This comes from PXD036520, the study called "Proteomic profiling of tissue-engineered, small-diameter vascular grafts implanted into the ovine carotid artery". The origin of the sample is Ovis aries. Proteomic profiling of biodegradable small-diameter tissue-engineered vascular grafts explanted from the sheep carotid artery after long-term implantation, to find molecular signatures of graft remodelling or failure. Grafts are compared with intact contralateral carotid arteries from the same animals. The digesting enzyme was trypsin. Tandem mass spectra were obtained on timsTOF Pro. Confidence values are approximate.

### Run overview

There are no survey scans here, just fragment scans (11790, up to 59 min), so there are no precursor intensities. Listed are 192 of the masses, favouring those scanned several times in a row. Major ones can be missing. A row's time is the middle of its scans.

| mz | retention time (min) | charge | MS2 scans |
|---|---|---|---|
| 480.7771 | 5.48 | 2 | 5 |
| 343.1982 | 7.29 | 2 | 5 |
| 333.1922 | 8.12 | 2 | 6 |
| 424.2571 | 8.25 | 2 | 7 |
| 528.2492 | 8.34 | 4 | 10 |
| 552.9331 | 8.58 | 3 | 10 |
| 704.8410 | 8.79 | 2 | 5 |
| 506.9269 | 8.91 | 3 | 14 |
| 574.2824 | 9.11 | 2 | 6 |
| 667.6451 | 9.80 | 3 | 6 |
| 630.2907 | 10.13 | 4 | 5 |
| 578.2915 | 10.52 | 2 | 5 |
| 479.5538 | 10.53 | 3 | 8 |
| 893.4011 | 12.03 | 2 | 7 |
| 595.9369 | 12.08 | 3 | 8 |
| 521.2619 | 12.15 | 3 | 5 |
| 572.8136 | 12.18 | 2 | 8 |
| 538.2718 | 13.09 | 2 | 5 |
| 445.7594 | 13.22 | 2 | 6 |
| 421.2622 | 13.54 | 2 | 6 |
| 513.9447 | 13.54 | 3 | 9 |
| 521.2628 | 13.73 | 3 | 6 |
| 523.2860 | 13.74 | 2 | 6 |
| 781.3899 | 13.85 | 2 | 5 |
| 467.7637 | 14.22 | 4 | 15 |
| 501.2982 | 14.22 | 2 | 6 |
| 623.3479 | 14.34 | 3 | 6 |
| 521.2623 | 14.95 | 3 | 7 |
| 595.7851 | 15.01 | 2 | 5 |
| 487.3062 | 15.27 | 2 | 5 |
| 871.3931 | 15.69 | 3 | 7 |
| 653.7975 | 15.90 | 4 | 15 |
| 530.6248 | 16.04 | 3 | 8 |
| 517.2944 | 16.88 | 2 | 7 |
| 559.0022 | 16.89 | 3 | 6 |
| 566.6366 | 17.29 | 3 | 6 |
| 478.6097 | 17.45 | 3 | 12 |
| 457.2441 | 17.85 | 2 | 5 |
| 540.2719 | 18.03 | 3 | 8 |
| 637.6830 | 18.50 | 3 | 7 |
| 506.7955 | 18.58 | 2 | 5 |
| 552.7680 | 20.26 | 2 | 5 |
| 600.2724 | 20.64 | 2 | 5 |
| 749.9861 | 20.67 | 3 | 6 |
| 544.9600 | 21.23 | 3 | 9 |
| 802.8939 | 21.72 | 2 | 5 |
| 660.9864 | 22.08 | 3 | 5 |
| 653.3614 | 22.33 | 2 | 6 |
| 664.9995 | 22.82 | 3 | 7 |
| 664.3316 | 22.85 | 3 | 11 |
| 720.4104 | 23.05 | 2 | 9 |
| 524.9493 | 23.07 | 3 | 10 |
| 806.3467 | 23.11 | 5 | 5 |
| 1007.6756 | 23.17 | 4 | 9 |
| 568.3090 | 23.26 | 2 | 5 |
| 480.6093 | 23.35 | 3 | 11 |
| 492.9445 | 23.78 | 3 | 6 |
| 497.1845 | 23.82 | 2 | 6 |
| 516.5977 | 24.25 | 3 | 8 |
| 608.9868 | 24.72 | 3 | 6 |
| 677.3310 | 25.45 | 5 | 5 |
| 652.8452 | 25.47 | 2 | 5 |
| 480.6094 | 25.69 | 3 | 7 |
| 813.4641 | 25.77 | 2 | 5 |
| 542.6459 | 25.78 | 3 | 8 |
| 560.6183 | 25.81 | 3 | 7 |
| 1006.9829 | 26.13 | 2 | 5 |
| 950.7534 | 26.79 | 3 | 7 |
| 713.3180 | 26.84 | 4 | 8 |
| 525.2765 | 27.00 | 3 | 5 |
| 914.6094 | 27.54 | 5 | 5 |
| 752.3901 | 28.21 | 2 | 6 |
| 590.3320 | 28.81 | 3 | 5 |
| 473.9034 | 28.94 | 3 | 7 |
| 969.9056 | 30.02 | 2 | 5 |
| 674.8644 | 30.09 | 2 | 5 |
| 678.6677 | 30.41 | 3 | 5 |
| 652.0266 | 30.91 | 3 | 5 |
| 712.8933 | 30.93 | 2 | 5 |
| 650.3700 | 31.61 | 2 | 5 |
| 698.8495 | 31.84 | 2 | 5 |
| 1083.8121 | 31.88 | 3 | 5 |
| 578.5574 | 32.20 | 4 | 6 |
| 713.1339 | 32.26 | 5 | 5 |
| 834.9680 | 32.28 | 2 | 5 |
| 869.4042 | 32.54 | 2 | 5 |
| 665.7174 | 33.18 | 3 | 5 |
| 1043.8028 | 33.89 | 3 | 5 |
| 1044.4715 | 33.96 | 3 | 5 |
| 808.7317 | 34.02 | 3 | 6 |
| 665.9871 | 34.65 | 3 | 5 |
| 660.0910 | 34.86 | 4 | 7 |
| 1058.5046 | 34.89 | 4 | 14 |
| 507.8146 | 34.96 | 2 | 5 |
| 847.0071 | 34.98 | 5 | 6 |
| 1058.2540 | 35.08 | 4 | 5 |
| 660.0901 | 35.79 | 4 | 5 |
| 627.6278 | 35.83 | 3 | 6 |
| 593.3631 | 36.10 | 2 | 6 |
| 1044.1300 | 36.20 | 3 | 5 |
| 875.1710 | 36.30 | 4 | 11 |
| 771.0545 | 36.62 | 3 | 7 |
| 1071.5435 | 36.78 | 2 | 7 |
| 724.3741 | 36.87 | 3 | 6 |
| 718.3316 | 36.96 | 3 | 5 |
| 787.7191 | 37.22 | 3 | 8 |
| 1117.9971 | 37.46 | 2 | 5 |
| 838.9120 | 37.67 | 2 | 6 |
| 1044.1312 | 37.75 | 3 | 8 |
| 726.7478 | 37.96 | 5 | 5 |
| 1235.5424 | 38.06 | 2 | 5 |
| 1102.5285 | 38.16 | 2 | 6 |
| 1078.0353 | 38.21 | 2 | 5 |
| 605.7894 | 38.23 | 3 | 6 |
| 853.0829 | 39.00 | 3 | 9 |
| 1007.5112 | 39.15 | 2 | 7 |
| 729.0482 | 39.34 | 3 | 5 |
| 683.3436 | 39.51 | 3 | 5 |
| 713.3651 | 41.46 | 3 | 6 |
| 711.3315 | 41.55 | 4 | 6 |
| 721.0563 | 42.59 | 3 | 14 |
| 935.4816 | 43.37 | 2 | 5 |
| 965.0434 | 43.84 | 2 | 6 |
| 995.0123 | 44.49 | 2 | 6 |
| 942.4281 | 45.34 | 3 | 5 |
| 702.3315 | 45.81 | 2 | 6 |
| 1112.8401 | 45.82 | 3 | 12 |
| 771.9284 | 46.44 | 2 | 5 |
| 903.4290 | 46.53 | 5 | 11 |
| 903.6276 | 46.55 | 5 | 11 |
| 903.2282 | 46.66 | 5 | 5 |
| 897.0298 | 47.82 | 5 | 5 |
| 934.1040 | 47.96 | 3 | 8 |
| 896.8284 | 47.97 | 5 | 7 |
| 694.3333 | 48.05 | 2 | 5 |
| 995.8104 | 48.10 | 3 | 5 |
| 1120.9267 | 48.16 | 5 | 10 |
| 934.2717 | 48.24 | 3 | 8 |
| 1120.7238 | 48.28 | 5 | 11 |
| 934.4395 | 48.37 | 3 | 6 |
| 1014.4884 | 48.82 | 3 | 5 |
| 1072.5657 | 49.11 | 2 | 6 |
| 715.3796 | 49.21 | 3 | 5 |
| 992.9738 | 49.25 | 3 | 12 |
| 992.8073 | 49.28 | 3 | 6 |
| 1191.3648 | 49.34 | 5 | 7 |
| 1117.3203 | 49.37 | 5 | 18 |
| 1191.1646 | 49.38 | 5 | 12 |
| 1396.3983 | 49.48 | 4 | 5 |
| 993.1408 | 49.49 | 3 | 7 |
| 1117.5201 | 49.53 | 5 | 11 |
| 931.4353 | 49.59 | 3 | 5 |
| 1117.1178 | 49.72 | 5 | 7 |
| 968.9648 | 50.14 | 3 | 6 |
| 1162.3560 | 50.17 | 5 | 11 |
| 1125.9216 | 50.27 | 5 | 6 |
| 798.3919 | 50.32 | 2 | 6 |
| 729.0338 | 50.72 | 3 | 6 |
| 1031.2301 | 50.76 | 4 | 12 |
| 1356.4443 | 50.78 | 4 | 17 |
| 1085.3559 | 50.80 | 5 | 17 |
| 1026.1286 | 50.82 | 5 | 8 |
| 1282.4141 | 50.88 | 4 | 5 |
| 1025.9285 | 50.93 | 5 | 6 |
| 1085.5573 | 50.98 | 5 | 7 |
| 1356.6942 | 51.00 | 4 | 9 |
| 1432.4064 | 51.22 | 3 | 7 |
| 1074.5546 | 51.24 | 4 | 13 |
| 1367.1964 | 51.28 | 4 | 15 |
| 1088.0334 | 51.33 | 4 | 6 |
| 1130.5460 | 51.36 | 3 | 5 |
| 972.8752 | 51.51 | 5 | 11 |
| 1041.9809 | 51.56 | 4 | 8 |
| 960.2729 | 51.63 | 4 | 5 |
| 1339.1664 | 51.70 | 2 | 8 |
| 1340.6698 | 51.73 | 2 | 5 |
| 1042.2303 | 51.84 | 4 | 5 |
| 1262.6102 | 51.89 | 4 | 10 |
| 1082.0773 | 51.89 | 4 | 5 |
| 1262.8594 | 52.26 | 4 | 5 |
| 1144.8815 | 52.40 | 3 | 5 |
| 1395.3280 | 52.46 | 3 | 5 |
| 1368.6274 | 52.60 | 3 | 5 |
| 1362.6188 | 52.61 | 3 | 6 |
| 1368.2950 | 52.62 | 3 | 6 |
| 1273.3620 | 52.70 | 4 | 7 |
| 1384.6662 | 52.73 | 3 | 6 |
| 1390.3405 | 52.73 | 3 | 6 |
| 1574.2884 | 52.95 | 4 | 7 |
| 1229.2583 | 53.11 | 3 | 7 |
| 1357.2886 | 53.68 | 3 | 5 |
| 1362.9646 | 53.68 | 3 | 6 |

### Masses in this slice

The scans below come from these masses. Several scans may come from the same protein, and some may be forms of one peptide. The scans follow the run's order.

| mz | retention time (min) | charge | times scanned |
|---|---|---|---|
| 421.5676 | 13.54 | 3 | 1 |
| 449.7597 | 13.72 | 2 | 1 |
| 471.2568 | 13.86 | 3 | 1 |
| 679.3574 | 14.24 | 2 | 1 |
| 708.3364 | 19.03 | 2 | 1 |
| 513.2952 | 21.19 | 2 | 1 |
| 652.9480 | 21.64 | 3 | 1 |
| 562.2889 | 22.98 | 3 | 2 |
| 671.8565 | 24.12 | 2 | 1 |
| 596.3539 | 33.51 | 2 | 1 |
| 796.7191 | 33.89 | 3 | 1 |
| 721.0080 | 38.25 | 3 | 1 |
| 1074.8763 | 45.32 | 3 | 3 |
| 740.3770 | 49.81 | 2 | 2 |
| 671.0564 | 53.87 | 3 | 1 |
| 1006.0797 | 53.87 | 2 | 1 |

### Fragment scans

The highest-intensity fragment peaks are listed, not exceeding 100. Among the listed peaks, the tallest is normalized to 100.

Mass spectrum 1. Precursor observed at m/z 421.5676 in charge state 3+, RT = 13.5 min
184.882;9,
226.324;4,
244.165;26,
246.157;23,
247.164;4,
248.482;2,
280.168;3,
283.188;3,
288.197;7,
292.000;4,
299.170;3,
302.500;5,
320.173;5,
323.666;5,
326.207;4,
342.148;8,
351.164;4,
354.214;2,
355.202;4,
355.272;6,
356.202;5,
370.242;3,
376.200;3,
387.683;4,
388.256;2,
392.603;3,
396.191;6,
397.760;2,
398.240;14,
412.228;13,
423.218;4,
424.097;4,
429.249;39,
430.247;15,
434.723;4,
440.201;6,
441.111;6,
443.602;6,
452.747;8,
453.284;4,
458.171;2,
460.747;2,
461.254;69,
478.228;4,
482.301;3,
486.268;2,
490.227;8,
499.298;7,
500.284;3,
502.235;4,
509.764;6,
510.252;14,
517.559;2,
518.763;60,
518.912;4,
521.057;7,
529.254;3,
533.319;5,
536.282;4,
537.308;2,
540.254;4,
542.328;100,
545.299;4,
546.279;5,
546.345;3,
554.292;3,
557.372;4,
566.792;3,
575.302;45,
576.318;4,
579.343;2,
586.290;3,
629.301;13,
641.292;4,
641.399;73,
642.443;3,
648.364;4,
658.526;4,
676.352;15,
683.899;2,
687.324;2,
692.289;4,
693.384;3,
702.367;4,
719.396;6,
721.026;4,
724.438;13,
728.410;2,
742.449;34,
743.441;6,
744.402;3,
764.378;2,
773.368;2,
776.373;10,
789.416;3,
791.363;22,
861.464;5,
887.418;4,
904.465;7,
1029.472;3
Plausible peptides:
1) LLDKFREDAR: firm
Protein: Serpin domain-containing protein (JEQ12_008022, A0A835ZPL0)
Fragment matches:
m/z 246.16: y2
m/z 490.23: y4
m/z 323.67: y5^2
m/z 461.25: y7^2
m/z 518.76: y8^2
m/z 575.30: y9^2
m/z 629.30: y5-NH3
m/z 776.37: y6-NH3
m/z 904.47: y7-NH3
m/z 509.76: y8-H2O^2
m/z 510.25: y8-NH3^2
m/z 566.79: y9-NH3^2
m/z 536.28: b9-NH3^2

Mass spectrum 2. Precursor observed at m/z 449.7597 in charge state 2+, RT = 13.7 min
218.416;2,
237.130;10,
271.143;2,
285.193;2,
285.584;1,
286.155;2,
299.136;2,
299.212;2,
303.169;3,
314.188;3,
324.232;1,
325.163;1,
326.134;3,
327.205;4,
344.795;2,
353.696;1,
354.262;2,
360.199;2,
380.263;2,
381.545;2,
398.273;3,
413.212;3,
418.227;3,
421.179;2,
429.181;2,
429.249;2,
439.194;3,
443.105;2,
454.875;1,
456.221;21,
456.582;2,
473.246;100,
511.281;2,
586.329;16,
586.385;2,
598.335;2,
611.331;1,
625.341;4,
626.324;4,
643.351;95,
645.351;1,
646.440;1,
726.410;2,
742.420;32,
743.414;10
Plausible peptides:
1) RVGQSPVR: fair
Protein: Lambda-crystallin homolog (JEQ12_002174, A0A836CYN8), if the peptide is right
Fragment matches:
m/z 586.33: y5
m/z 643.35: y6
m/z 742.42: y7
m/z 625.34: b6
m/z 626.32: y6-NH3
m/z 353.70: b7-H2O^2

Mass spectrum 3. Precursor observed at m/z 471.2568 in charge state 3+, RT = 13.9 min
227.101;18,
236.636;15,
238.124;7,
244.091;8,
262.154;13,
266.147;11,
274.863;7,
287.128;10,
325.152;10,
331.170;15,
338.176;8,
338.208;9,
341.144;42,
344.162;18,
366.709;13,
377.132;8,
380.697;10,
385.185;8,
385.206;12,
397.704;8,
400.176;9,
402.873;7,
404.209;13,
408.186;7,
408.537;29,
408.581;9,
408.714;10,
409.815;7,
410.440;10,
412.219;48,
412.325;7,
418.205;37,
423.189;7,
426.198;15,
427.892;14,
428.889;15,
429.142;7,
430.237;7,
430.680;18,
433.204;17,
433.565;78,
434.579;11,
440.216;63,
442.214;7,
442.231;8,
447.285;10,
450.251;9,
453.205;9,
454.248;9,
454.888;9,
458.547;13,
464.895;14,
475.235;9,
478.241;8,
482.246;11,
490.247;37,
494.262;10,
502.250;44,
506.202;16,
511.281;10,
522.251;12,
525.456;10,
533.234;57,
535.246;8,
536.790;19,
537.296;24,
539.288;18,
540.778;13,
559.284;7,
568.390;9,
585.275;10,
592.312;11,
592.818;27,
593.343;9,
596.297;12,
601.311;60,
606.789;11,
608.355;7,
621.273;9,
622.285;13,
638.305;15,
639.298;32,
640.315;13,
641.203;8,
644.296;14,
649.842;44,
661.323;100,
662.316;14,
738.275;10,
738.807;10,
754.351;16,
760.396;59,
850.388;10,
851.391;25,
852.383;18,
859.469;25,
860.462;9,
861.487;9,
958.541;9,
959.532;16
Plausible peptides:
1) LPENVVVKDQDR: firm
Protein: Serpin domain-containing protein (JEQ12_008022, A0A835ZPL0)
Fragment matches:
m/z 418.21: y3
m/z 533.23: y4
m/z 661.32: y5
m/z 331.17: y5^2
m/z 760.40: y6
m/z 380.70: y6^2
m/z 859.47: y7
m/z 430.24: y7^2
m/z 958.54: y8
m/z 536.79: y9^2
m/z 601.31: y10^2
m/z 649.84: y11^2
m/z 433.57: y11^3
m/z 644.30: y5-NH3
m/z 592.31: y10-H2O^2
m/z 341.14: int PEN
m/z 440.22: int PENV
m/z 442.23: int ENVV
m/z 537.30: y9^2 isotope

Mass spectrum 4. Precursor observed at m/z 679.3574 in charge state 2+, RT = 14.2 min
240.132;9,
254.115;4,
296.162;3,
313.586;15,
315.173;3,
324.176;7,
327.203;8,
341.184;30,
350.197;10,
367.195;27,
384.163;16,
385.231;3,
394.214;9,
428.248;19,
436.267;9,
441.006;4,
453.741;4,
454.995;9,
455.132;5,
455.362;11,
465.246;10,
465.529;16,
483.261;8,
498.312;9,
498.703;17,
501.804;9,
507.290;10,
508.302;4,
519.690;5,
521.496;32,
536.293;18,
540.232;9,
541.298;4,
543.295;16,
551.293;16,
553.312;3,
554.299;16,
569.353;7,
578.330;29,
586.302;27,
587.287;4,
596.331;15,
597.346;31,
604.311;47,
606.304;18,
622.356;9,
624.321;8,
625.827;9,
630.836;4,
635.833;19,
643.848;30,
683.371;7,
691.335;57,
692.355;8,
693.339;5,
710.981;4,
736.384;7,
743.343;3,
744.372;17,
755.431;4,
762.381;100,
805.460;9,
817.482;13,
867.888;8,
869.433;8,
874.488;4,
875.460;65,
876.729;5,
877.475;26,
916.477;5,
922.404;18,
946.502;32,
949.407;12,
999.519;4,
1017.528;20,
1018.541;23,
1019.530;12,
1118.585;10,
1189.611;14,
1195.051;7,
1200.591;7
Plausible peptides:
1) APATAALASPGSTSR: firm
Protein: Microtubule associated protein 4 (MAP4, A0AC11D9J4)
Fragment matches:
m/z 604.31: y6
m/z 691.34: y7
m/z 762.38: y8
m/z 875.46: y9
m/z 946.50: y10
m/z 1017.53: y11
m/z 1118.59: y12
m/z 1189.61: y13
m/z 643.85: y14^2
m/z 240.13: b3
m/z 341.18: b4
m/z 483.26: b6
m/z 596.33: b7
m/z 586.30: y6-H2O
m/z 587.29: y6-NH3
m/z 744.37: y8-H2O
m/z 999.52: y11-H2O
m/z 394.21: b5-H2O
m/z 465.25: b6-H2O
m/z 578.33: b7-H2O
m/z 736.38: b9-H2O
m/z 327.20: int AALA

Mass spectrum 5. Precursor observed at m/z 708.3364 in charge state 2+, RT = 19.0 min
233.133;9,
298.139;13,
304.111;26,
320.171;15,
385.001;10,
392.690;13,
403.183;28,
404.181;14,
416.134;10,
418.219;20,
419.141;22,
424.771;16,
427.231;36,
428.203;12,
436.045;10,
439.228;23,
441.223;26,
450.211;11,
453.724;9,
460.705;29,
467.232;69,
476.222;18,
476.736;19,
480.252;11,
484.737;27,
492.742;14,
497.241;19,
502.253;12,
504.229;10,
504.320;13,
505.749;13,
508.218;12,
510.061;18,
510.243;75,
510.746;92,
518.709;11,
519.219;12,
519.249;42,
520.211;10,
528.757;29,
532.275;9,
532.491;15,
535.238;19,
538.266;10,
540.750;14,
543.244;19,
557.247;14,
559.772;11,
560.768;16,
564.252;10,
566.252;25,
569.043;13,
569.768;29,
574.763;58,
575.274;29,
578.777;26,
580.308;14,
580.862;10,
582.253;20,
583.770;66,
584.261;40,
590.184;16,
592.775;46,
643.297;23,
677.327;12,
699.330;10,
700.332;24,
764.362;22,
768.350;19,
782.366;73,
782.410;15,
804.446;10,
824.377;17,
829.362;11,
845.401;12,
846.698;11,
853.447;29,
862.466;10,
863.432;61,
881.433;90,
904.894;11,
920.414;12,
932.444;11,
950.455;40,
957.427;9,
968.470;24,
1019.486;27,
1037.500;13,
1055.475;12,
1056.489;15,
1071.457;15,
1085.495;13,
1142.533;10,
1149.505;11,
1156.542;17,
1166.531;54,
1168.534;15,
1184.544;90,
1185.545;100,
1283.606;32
Plausible peptides:
1) ISHELDSVSSEVN: firm
Protein: Osteopontin (SPP1, Q9XSY9)
Fragment matches:
m/z 535.24: y5
m/z 580.31: b5
m/z 782.37: b7
m/z 881.43: b8
m/z 441.22: b8^2
m/z 968.47: b9
m/z 484.74: b9^2
m/z 1184.54: b11
m/z 592.78: b11^2
m/z 1283.61: b12
m/z 320.17: b3-H2O
m/z 677.33: b6-H2O
m/z 764.36: b7-H2O
m/z 863.43: b8-H2O
m/z 950.46: b9-H2O
m/z 1037.50: b10-H2O
m/z 519.25: b10-H2O^2
m/z 1166.53: b11-H2O
m/z 583.77: b11-H2O^2
m/z 1156.54: a11
m/z 699.33: p-H2O^2
m/z 304.11: int SSE
m/z 403.18: int VSSE
m/z 1185.55: b11 isotope

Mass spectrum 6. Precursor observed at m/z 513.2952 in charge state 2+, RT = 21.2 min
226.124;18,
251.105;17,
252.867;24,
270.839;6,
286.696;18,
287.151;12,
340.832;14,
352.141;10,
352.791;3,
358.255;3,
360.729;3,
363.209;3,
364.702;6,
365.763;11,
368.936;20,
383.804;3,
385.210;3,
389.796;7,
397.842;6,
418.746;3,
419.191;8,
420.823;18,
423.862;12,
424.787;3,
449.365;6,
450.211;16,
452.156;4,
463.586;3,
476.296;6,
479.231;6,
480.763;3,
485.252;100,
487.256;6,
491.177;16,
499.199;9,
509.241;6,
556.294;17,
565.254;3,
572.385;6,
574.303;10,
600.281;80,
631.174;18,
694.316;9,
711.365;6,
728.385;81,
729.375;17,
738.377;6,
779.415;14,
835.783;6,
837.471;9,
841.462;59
Plausible peptides:
1) AIIKDYFR: good
Protein: Glycine amidinotransferase (GATM, A0AC11BAQ5)
Fragment matches:
m/z 485.25: y3
m/z 600.28: y4
m/z 728.39: y5
m/z 841.46: y6

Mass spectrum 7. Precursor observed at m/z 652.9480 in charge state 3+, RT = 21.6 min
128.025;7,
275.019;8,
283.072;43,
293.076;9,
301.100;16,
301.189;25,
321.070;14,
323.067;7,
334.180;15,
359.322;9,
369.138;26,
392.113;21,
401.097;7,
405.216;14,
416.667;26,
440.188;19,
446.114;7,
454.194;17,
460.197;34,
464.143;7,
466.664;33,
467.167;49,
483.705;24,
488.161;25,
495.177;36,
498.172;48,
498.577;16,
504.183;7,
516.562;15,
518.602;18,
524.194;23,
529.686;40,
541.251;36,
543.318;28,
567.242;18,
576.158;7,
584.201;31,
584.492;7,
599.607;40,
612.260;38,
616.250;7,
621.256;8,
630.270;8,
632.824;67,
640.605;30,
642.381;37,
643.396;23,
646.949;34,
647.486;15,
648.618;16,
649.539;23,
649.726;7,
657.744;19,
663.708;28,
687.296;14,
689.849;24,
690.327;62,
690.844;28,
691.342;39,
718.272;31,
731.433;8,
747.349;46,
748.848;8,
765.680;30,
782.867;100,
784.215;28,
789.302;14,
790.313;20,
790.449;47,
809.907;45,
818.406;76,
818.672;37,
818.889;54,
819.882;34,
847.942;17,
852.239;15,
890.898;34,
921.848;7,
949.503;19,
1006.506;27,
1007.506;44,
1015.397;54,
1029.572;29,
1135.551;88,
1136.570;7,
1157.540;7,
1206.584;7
Plausible peptides: unidentified
Some peaks fit a peptide that may have been co-isolated: C(cam)C(cam)AADDKEGC(cam)FVLEGPK, 3+, precursor 652.61. Ions: y3 301.19, b2 321.07, y5 543.32, y6 642.38, y9 1006.51, y10 1135.55

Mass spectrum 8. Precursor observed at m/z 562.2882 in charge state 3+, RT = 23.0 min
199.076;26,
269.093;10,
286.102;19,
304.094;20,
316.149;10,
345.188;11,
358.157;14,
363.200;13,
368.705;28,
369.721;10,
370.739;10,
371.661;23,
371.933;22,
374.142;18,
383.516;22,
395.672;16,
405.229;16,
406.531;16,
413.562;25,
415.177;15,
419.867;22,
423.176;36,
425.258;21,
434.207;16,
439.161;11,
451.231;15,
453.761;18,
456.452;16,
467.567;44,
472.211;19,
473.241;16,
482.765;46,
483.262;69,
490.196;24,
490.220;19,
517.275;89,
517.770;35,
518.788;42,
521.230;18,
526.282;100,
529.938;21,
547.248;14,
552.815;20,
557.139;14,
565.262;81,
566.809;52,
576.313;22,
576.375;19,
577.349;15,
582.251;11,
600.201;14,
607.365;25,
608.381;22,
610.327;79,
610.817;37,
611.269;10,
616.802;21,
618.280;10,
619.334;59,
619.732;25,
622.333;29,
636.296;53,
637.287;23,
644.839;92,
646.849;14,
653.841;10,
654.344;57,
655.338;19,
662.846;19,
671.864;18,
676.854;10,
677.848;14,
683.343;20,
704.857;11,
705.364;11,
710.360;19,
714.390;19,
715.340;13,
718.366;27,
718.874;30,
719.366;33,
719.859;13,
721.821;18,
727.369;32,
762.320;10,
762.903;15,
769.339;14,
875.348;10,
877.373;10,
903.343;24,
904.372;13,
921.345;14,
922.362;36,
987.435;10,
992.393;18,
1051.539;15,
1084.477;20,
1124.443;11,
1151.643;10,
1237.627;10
Compared with scan 5, the neutral mass is about 269.18 Da heavier. Shifted by that mass, divided by the ion's charge: scan 5's b7 to 1051.54 (b9 here), b9^2 to 619.33 (b11^2 here), b11^2 to 727.37 (b13^2 here).
Plausible peptides:
1) IRISHELDSVSSEVN: firm
Protein: Osteopontin (SPP1, Q9XSY9)
Fragment matches:
m/z 607.37: b5
m/z 368.71: b6^2
m/z 425.26: b7^2
m/z 482.77: b8^2
m/z 1051.54: b9
m/z 526.28: b9^2
m/z 619.33: b11^2
m/z 662.85: b12^2
m/z 727.37: b13^2
m/z 517.28: b9-H2O^2
m/z 517.77: b9-NH3^2
m/z 566.81: b10-H2O^2
m/z 610.33: b11-H2O^2
m/z 610.82: b11-NH3^2
m/z 653.84: b12-H2O^2
m/z 654.34: b12-NH3^2
m/z 718.37: b13-H2O^2
m/z 316.15: int LDS
m/z 718.87: b13-H2O^2 isotope
Another precursor seems to contribute: DMGYHVSMMADSTSR, 3+, precursor 563.24. Ions: y3 363.20, y5 565.26, y6 636.30, y10 1084.48

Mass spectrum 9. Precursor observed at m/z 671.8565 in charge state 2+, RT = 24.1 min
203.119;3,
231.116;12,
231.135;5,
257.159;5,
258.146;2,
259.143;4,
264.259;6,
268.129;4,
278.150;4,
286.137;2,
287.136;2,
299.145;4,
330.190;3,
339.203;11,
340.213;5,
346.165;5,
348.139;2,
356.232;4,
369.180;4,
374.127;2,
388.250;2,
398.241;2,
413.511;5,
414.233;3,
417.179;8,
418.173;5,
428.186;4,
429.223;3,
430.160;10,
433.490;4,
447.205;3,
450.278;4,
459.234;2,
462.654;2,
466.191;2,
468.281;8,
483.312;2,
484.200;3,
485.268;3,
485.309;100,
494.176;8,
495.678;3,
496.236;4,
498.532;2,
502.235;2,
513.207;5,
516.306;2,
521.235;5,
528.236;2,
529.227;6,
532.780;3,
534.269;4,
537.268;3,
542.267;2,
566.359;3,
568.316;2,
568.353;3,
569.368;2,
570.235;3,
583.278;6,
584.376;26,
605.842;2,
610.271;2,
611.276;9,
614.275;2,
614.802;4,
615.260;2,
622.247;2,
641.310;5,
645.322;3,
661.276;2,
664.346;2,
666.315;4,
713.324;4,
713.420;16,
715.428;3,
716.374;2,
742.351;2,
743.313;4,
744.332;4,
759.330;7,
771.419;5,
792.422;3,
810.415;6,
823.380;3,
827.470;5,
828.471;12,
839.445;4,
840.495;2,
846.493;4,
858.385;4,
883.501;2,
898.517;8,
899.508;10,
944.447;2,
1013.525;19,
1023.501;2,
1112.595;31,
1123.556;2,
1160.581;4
Plausible peptides:
1) VMVDANEVPIQK: firm
Protein: Glycine amidinotransferase (GATM, A0AC11BAQ5)
Fragment matches:
m/z 388.25: y3
m/z 485.31: y4
m/z 584.38: y5
m/z 713.42: y6
m/z 827.47: y7
m/z 414.23: y7^2
m/z 1013.53: y9
m/z 1112.60: y10
m/z 231.12: b2
m/z 759.33: b7
m/z 257.16: y2-H2O
m/z 258.15: y2-NH3
m/z 468.28: y4-NH3
m/z 203.12: a2
m/z 339.20: int PIQ
m/z 417.18: int MVDA

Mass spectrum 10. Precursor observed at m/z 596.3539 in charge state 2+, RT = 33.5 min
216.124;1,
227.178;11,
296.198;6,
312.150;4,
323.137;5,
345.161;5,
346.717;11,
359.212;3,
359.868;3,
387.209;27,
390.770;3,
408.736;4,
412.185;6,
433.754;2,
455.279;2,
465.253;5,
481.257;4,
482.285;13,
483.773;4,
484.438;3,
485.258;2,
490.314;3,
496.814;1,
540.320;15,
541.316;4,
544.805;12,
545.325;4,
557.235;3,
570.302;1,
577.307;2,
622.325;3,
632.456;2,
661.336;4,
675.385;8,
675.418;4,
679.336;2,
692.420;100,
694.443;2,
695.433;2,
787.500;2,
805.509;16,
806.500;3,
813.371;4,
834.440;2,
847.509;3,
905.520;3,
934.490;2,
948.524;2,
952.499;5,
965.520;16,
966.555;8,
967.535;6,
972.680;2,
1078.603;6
Plausible peptides:
1) LLC(cam)LPIHGIR: firm
Protein: Inositol monophosphatase 1 (JEQ12_019565, A0A836ACT4)
Fragment matches:
m/z 482.29: y4
m/z 692.42: y6
m/z 346.72: y6^2
m/z 805.51: y7
m/z 965.52: y8
m/z 1078.60: y9
m/z 227.18: b2
m/z 387.21: b3
m/z 465.25: y4-NH3
m/z 675.39: y6-NH3
m/z 948.52: y8-NH3
m/z 359.21: a3

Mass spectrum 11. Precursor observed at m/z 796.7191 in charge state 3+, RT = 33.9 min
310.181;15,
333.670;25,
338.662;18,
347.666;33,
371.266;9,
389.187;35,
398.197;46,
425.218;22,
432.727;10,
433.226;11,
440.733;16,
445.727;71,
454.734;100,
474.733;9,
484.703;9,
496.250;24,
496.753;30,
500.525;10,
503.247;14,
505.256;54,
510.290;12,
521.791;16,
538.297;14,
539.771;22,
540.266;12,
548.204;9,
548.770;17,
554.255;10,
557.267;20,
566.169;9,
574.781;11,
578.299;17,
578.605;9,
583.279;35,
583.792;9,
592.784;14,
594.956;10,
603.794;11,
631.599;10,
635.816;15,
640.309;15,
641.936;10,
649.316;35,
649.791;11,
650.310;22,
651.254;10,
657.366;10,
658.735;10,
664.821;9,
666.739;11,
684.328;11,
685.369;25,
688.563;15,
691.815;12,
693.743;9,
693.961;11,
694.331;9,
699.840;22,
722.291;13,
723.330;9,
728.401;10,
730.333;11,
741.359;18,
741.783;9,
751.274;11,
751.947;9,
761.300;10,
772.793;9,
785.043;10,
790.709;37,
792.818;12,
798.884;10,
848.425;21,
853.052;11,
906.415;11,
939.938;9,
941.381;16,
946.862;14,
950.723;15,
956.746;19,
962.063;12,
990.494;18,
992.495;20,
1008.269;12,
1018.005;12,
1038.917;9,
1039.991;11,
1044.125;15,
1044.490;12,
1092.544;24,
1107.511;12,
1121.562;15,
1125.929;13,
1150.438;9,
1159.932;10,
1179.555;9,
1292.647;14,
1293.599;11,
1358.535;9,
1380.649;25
Plausible peptides:
1) ARVDDHTLTSSNTDFAFSLYK: firm
Protein: Serpin domain-containing protein (JEQ12_008022, A0A835ZPL0)
Fragment matches:
m/z 310.18: y2
m/z 510.29: y4
m/z 657.37: y5
m/z 728.40: y6
m/z 990.49: y8
m/z 557.27: b5
m/z 694.33: b6
m/z 347.67: b6^2
m/z 398.20: b7^2
m/z 454.73: b8^2
m/z 505.26: b9^2
m/z 548.77: b10^2
m/z 649.32: b12^2
m/z 699.84: b13^2
m/z 939.94: b17^2
m/z 1039.99: b19^2
m/z 425.22: b4-NH3
m/z 338.66: b6-H2O^2
m/z 389.19: b7-H2O^2
m/z 445.73: b8-H2O^2
m/z 992.50: b9-NH3
m/z 496.25: b9-H2O^2
m/z 496.75: b9-NH3^2
m/z 539.77: b10-H2O^2
m/z 540.27: b10-NH3^2
m/z 583.28: b11-H2O^2
m/z 640.31: b12-H2O^2
m/z 1380.65: b13-H2O
m/z 790.71: p-H2O^3

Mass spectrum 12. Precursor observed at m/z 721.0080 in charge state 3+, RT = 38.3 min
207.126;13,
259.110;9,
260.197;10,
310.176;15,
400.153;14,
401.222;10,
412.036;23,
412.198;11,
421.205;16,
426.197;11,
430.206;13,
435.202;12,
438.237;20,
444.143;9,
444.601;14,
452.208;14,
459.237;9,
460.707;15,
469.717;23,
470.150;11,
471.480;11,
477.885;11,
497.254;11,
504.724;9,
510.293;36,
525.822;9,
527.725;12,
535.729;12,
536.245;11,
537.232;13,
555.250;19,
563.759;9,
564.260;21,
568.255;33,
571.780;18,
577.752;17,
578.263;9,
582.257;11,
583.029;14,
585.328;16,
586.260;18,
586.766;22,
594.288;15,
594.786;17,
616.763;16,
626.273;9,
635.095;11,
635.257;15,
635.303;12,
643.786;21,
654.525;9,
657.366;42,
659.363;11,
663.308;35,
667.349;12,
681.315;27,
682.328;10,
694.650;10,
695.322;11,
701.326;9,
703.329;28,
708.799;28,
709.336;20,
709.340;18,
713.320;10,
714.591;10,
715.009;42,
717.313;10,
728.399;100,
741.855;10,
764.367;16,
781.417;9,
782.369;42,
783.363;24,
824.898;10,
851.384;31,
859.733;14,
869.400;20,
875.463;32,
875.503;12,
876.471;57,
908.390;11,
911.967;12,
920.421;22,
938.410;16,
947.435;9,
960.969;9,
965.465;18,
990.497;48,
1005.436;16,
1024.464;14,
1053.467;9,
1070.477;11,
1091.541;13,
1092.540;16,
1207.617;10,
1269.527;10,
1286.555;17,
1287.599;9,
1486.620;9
Compared with scan 11, this peptide measures about 227.13 Da lighter. The peaks in common include that scan's y2, y4, y5, y6 and y8. Shifted by that mass, divided by the ion's charge: scan 11's b10^2 to 435.20 (b8^2 here), b13^2 to 586.26 (b11^2 here).
Plausible peptides:
1) VDDHTLTSSNTDFAFSLYK: firm
Protein: Serpin domain-containing protein (JEQ12_008022, A0A835ZPL0)
Fragment matches:
m/z 310.18: y2
m/z 510.29: y4
m/z 657.37: y5
m/z 728.40: y6
m/z 875.46: y7
m/z 438.24: y7^2
m/z 990.50: y8
m/z 1091.54: y9
m/z 681.32: b6
m/z 782.37: b7
m/z 869.40: b8
m/z 435.20: b8^2
m/z 1070.48: b10
m/z 586.26: b11^2
m/z 1286.56: b12
m/z 717.31: b13^2
m/z 594.29: y10-H2O^2
m/z 594.79: y10-NH3^2
m/z 663.31: b6-H2O
m/z 851.38: b8-H2O
m/z 426.20: b8-H2O^2
m/z 469.72: b9-H2O^2
m/z 577.75: b11-NH3^2
m/z 1269.53: b12-NH3
m/z 708.80: b13-NH3^2
m/z 715.01: p-H2O^3
m/z 586.77: b11^2 isotope
m/z 1092.54: y9 isotope

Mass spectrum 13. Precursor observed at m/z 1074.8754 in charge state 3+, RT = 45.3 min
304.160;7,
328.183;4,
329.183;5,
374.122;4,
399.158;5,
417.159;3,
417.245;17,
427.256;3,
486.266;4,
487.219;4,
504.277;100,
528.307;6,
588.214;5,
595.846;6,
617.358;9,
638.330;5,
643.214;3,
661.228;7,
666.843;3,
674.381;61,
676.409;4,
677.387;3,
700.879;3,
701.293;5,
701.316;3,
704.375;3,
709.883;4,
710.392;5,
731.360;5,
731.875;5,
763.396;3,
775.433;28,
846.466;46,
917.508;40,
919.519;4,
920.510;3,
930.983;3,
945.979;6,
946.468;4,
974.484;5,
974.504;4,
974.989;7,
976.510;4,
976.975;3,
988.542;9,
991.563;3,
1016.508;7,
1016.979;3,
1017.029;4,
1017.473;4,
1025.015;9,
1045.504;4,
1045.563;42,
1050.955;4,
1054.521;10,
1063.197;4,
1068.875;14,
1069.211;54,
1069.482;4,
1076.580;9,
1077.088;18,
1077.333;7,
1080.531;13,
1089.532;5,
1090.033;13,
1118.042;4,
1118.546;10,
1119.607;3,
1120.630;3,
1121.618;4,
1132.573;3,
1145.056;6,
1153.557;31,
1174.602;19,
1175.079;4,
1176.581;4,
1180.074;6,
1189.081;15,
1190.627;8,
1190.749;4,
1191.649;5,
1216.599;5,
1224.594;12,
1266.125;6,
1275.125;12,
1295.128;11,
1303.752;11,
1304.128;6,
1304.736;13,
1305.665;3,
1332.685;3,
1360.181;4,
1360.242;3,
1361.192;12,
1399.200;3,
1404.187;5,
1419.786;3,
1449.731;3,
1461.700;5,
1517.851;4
Plausible peptides:
1) DLVVTQVVHGAALDVDEEGTEGAAATGISIER: firm
Protein: a variant or close relative of Serpin domain-containing protein (JEQ12_008022, A0A835ZPL0)
Fragment matches:
m/z 304.16: y2
m/z 417.25: y3
m/z 504.28: y4
m/z 617.36: y5
m/z 674.38: y6
m/z 775.43: y7
m/z 846.47: y8
m/z 917.51: y9
m/z 988.54: y10
m/z 1045.56: y11
m/z 1174.60: y12
m/z 638.33: y13^2
m/z 1332.69: y14
m/z 666.84: y14^2
m/z 1461.70: y15
m/z 731.36: y15^2
m/z 1016.98: y20^2
m/z 328.18: b3
m/z 427.26: b4
m/z 528.31: b5
m/z 991.56: b9
m/z 1119.61: b11
m/z 1303.75: b13
m/z 709.88: b14^2
m/z 1517.85: b15
m/z 945.98: b18^2
m/z 974.48: b19^2
m/z 1025.02: b20^2
m/z 1089.53: b21^2
m/z 1118.04: b22^2
m/z 1153.56: b23^2
m/z 1189.08: b24^2
m/z 1224.59: b25^2
m/z 1275.13: b26^2
m/z 1360.18: b28^2
m/z 486.27: y4-H2O
m/z 329.18: y6-NH3^2
m/z 700.88: b14-H2O^2
m/z 1016.51: b20-NH3^2
m/z 1080.53: b21-H2O^2
m/z 1145.06: b23-NH3^2
m/z 1180.07: b24-H2O^2
m/z 1266.13: b26-H2O^2
m/z 1295.13: b27-NH3^2
m/z 1068.88: p-H2O^3
m/z 1069.21: p-NH3^3
m/z 374.12: int DEE
m/z 417.16: int EEGT
m/z 974.99: b19^2 isotope
m/z 1017.47: y20^2 isotope
m/z 1090.03: b21^2 isotope
m/z 1118.55: b22^2 isotope

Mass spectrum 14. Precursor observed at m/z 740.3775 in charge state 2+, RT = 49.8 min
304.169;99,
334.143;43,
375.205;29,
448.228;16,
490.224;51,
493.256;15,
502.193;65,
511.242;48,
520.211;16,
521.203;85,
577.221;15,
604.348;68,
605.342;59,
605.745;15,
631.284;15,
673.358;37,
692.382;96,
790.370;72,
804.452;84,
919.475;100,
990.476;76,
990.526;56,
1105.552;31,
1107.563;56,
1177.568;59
Plausible peptides:
1) (carb)-IFADADLSGITGTR: tentative
Protein: Serpin domain-containing protein (JEQ12_008022, A0A835ZPL0), if the peptide is right
Fragment matches:
m/z 604.35: y6
m/z 804.45: y8
m/z 919.48: y9
m/z 990.53: y10
m/z 1105.55: y11
m/z 304.17: b2
m/z 375.21: b3
m/z 490.22: b4
m/z 673.36: y7-H2O
m/z 334.14: int FAD

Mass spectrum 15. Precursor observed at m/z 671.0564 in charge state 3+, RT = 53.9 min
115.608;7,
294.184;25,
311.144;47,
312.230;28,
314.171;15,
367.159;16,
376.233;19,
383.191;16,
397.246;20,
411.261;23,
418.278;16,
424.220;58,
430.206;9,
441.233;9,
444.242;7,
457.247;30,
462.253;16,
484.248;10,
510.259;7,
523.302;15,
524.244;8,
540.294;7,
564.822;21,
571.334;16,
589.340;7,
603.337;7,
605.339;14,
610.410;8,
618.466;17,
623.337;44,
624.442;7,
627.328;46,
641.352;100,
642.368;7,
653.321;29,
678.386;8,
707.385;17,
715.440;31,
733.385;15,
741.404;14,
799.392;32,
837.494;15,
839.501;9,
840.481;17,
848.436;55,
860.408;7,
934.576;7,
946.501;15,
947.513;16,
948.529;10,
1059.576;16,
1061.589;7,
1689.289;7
Plausible peptides:
1) VLTPETVLVLVNYIYFK: firm
Protein: Serpin domain-containing protein (JEQ12_008022, A0A835ZPL0)
Fragment matches:
m/z 294.18: y2
m/z 457.25: y3
m/z 733.39: y5
m/z 424.22: y6^2
m/z 946.50: y7
m/z 1059.58: y8
m/z 411.26: b4
m/z 540.29: b5
m/z 641.35: b6
m/z 840.48: y14-H2O^2
m/z 623.34: b6-H2O
m/z 934.58: b9-H2O
m/z 312.23: int VLV
m/z 441.23: int LTPE
m/z 947.51: y7 isotope

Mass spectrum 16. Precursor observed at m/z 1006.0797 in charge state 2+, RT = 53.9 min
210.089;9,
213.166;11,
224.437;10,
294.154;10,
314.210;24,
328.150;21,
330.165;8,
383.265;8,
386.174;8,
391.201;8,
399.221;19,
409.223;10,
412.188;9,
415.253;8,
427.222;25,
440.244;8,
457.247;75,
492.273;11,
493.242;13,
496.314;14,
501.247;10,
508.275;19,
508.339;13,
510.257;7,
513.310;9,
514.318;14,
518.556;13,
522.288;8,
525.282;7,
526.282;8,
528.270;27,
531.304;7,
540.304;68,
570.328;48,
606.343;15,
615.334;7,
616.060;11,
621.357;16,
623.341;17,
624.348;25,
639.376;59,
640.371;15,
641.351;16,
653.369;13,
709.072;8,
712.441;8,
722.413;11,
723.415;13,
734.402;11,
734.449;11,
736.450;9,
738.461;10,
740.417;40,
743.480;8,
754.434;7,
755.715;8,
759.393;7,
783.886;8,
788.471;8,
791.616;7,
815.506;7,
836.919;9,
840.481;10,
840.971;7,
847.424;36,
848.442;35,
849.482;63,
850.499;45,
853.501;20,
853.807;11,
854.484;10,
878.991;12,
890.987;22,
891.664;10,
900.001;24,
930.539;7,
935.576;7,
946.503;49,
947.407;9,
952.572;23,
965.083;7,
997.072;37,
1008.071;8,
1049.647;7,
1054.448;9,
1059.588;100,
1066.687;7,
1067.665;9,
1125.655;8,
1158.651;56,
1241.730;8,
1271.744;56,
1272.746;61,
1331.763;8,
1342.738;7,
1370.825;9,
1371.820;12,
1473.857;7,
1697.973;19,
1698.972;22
Same neutral mass as scan 15, at another charge and at about the same time. Recurring here: that scan's b5, b6, y3, y7 and y8.
Plausible peptides:
1) VLTPETVLVLVNYIYFK: firm
Protein: Serpin domain-containing protein (JEQ12_008022, A0A835ZPL0)
Fragment matches:
m/z 457.25: y3
m/z 570.33: y4
m/z 847.42: y6
m/z 946.50: y7
m/z 1059.59: y8
m/z 1158.65: y9
m/z 1271.74: y10
m/z 1370.83: y11
m/z 1697.97: y14
m/z 849.48: y14^2
m/z 900.00: y15^2
m/z 314.21: b3
m/z 540.30: b5
m/z 641.35: b6
m/z 740.42: b7
m/z 853.50: b8
m/z 952.57: b9
m/z 840.48: y14-H2O^2
m/z 840.97: y14-NH3^2
m/z 890.99: y15-H2O^2
m/z 522.29: b5-H2O
m/z 623.34: b6-H2O
m/z 722.41: b7-H2O
m/z 997.07: p-H2O^2
m/z 328.15: int TPE
m/z 330.17: int ETV
m/z 391.20: int NYI
m/z 427.22: int PETV
m/z 639.38: int PETVLV
m/z 1272.75: y10 isotope
m/z 1371.82: y11 isotope
m/z 1698.97: y14 isotope

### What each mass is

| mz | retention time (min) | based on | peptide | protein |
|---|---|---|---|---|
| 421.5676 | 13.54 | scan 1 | LLDKFREDAR | Serpin domain-containing protein (A0A835ZPL0) |
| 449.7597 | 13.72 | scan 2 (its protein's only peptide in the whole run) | RVGQSPVR (uncertain) | Lambda-crystallin homolog (A0A836CYN8), if the peptide is right (rests on one peptide) |
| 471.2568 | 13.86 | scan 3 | LPENVVVKDQDR | Serpin domain-containing protein (A0A835ZPL0) |
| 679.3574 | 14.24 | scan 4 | APATAALASPGSTSR | MAP4 |
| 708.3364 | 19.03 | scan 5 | ISHELDSVSSEVN | SPP1 |
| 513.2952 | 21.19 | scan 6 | AIIKDYFR | GATM |
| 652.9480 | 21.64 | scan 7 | not assigned | - |
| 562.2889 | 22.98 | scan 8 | IRISHELDSVSSEVN | SPP1 |
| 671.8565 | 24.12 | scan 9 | VMVDANEVPIQK | GATM |
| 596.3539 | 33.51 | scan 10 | LLC(cam)LPIHGIR | Inositol monophosphatase 1 (A0A836ACT4) |
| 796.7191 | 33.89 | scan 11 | ARVDDHTLTSSNTDFAFSLYK | Serpin domain-containing protein (A0A835ZPL0) |
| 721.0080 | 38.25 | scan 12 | VDDHTLTSSNTDFAFSLYK | Serpin domain-containing protein (A0A835ZPL0) |
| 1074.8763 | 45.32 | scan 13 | DLVVTQVVHGAALDVDEEGTEGAAATGISIER | a variant or close relative of Serpin domain-containing protein (A0A835ZPL0) |
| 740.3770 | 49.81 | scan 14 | (carb)-IFADADLSGITGTR (only a guess) | Serpin domain-containing protein (A0A835ZPL0), if the peptide is right |
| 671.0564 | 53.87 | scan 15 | VLTPETVLVLVNYIYFK | Serpin domain-containing protein (A0A835ZPL0) |
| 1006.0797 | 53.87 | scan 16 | VLTPETVLVLVNYIYFK | Serpin domain-containing protein (A0A835ZPL0) |

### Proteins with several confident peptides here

- Scans 1, 3, 11, 12, 13, 15 and 16: 6 peptides of Serpin domain-containing protein (JEQ12_008022, A0A835ZPL0) or of its close relatives. Scan 14 may belong here too.
- Scans 5 and 8: 2 peptides of Osteopontin (SPP1, Q9XSY9). These scans cover residues 264-278 of its 278 residues.
- Scans 6 and 9: 2 peptides of Glycine amidinotransferase (GATM, A0AC11BAQ5). These scans cover residues 198-205 and 370-381 of its 423 residues.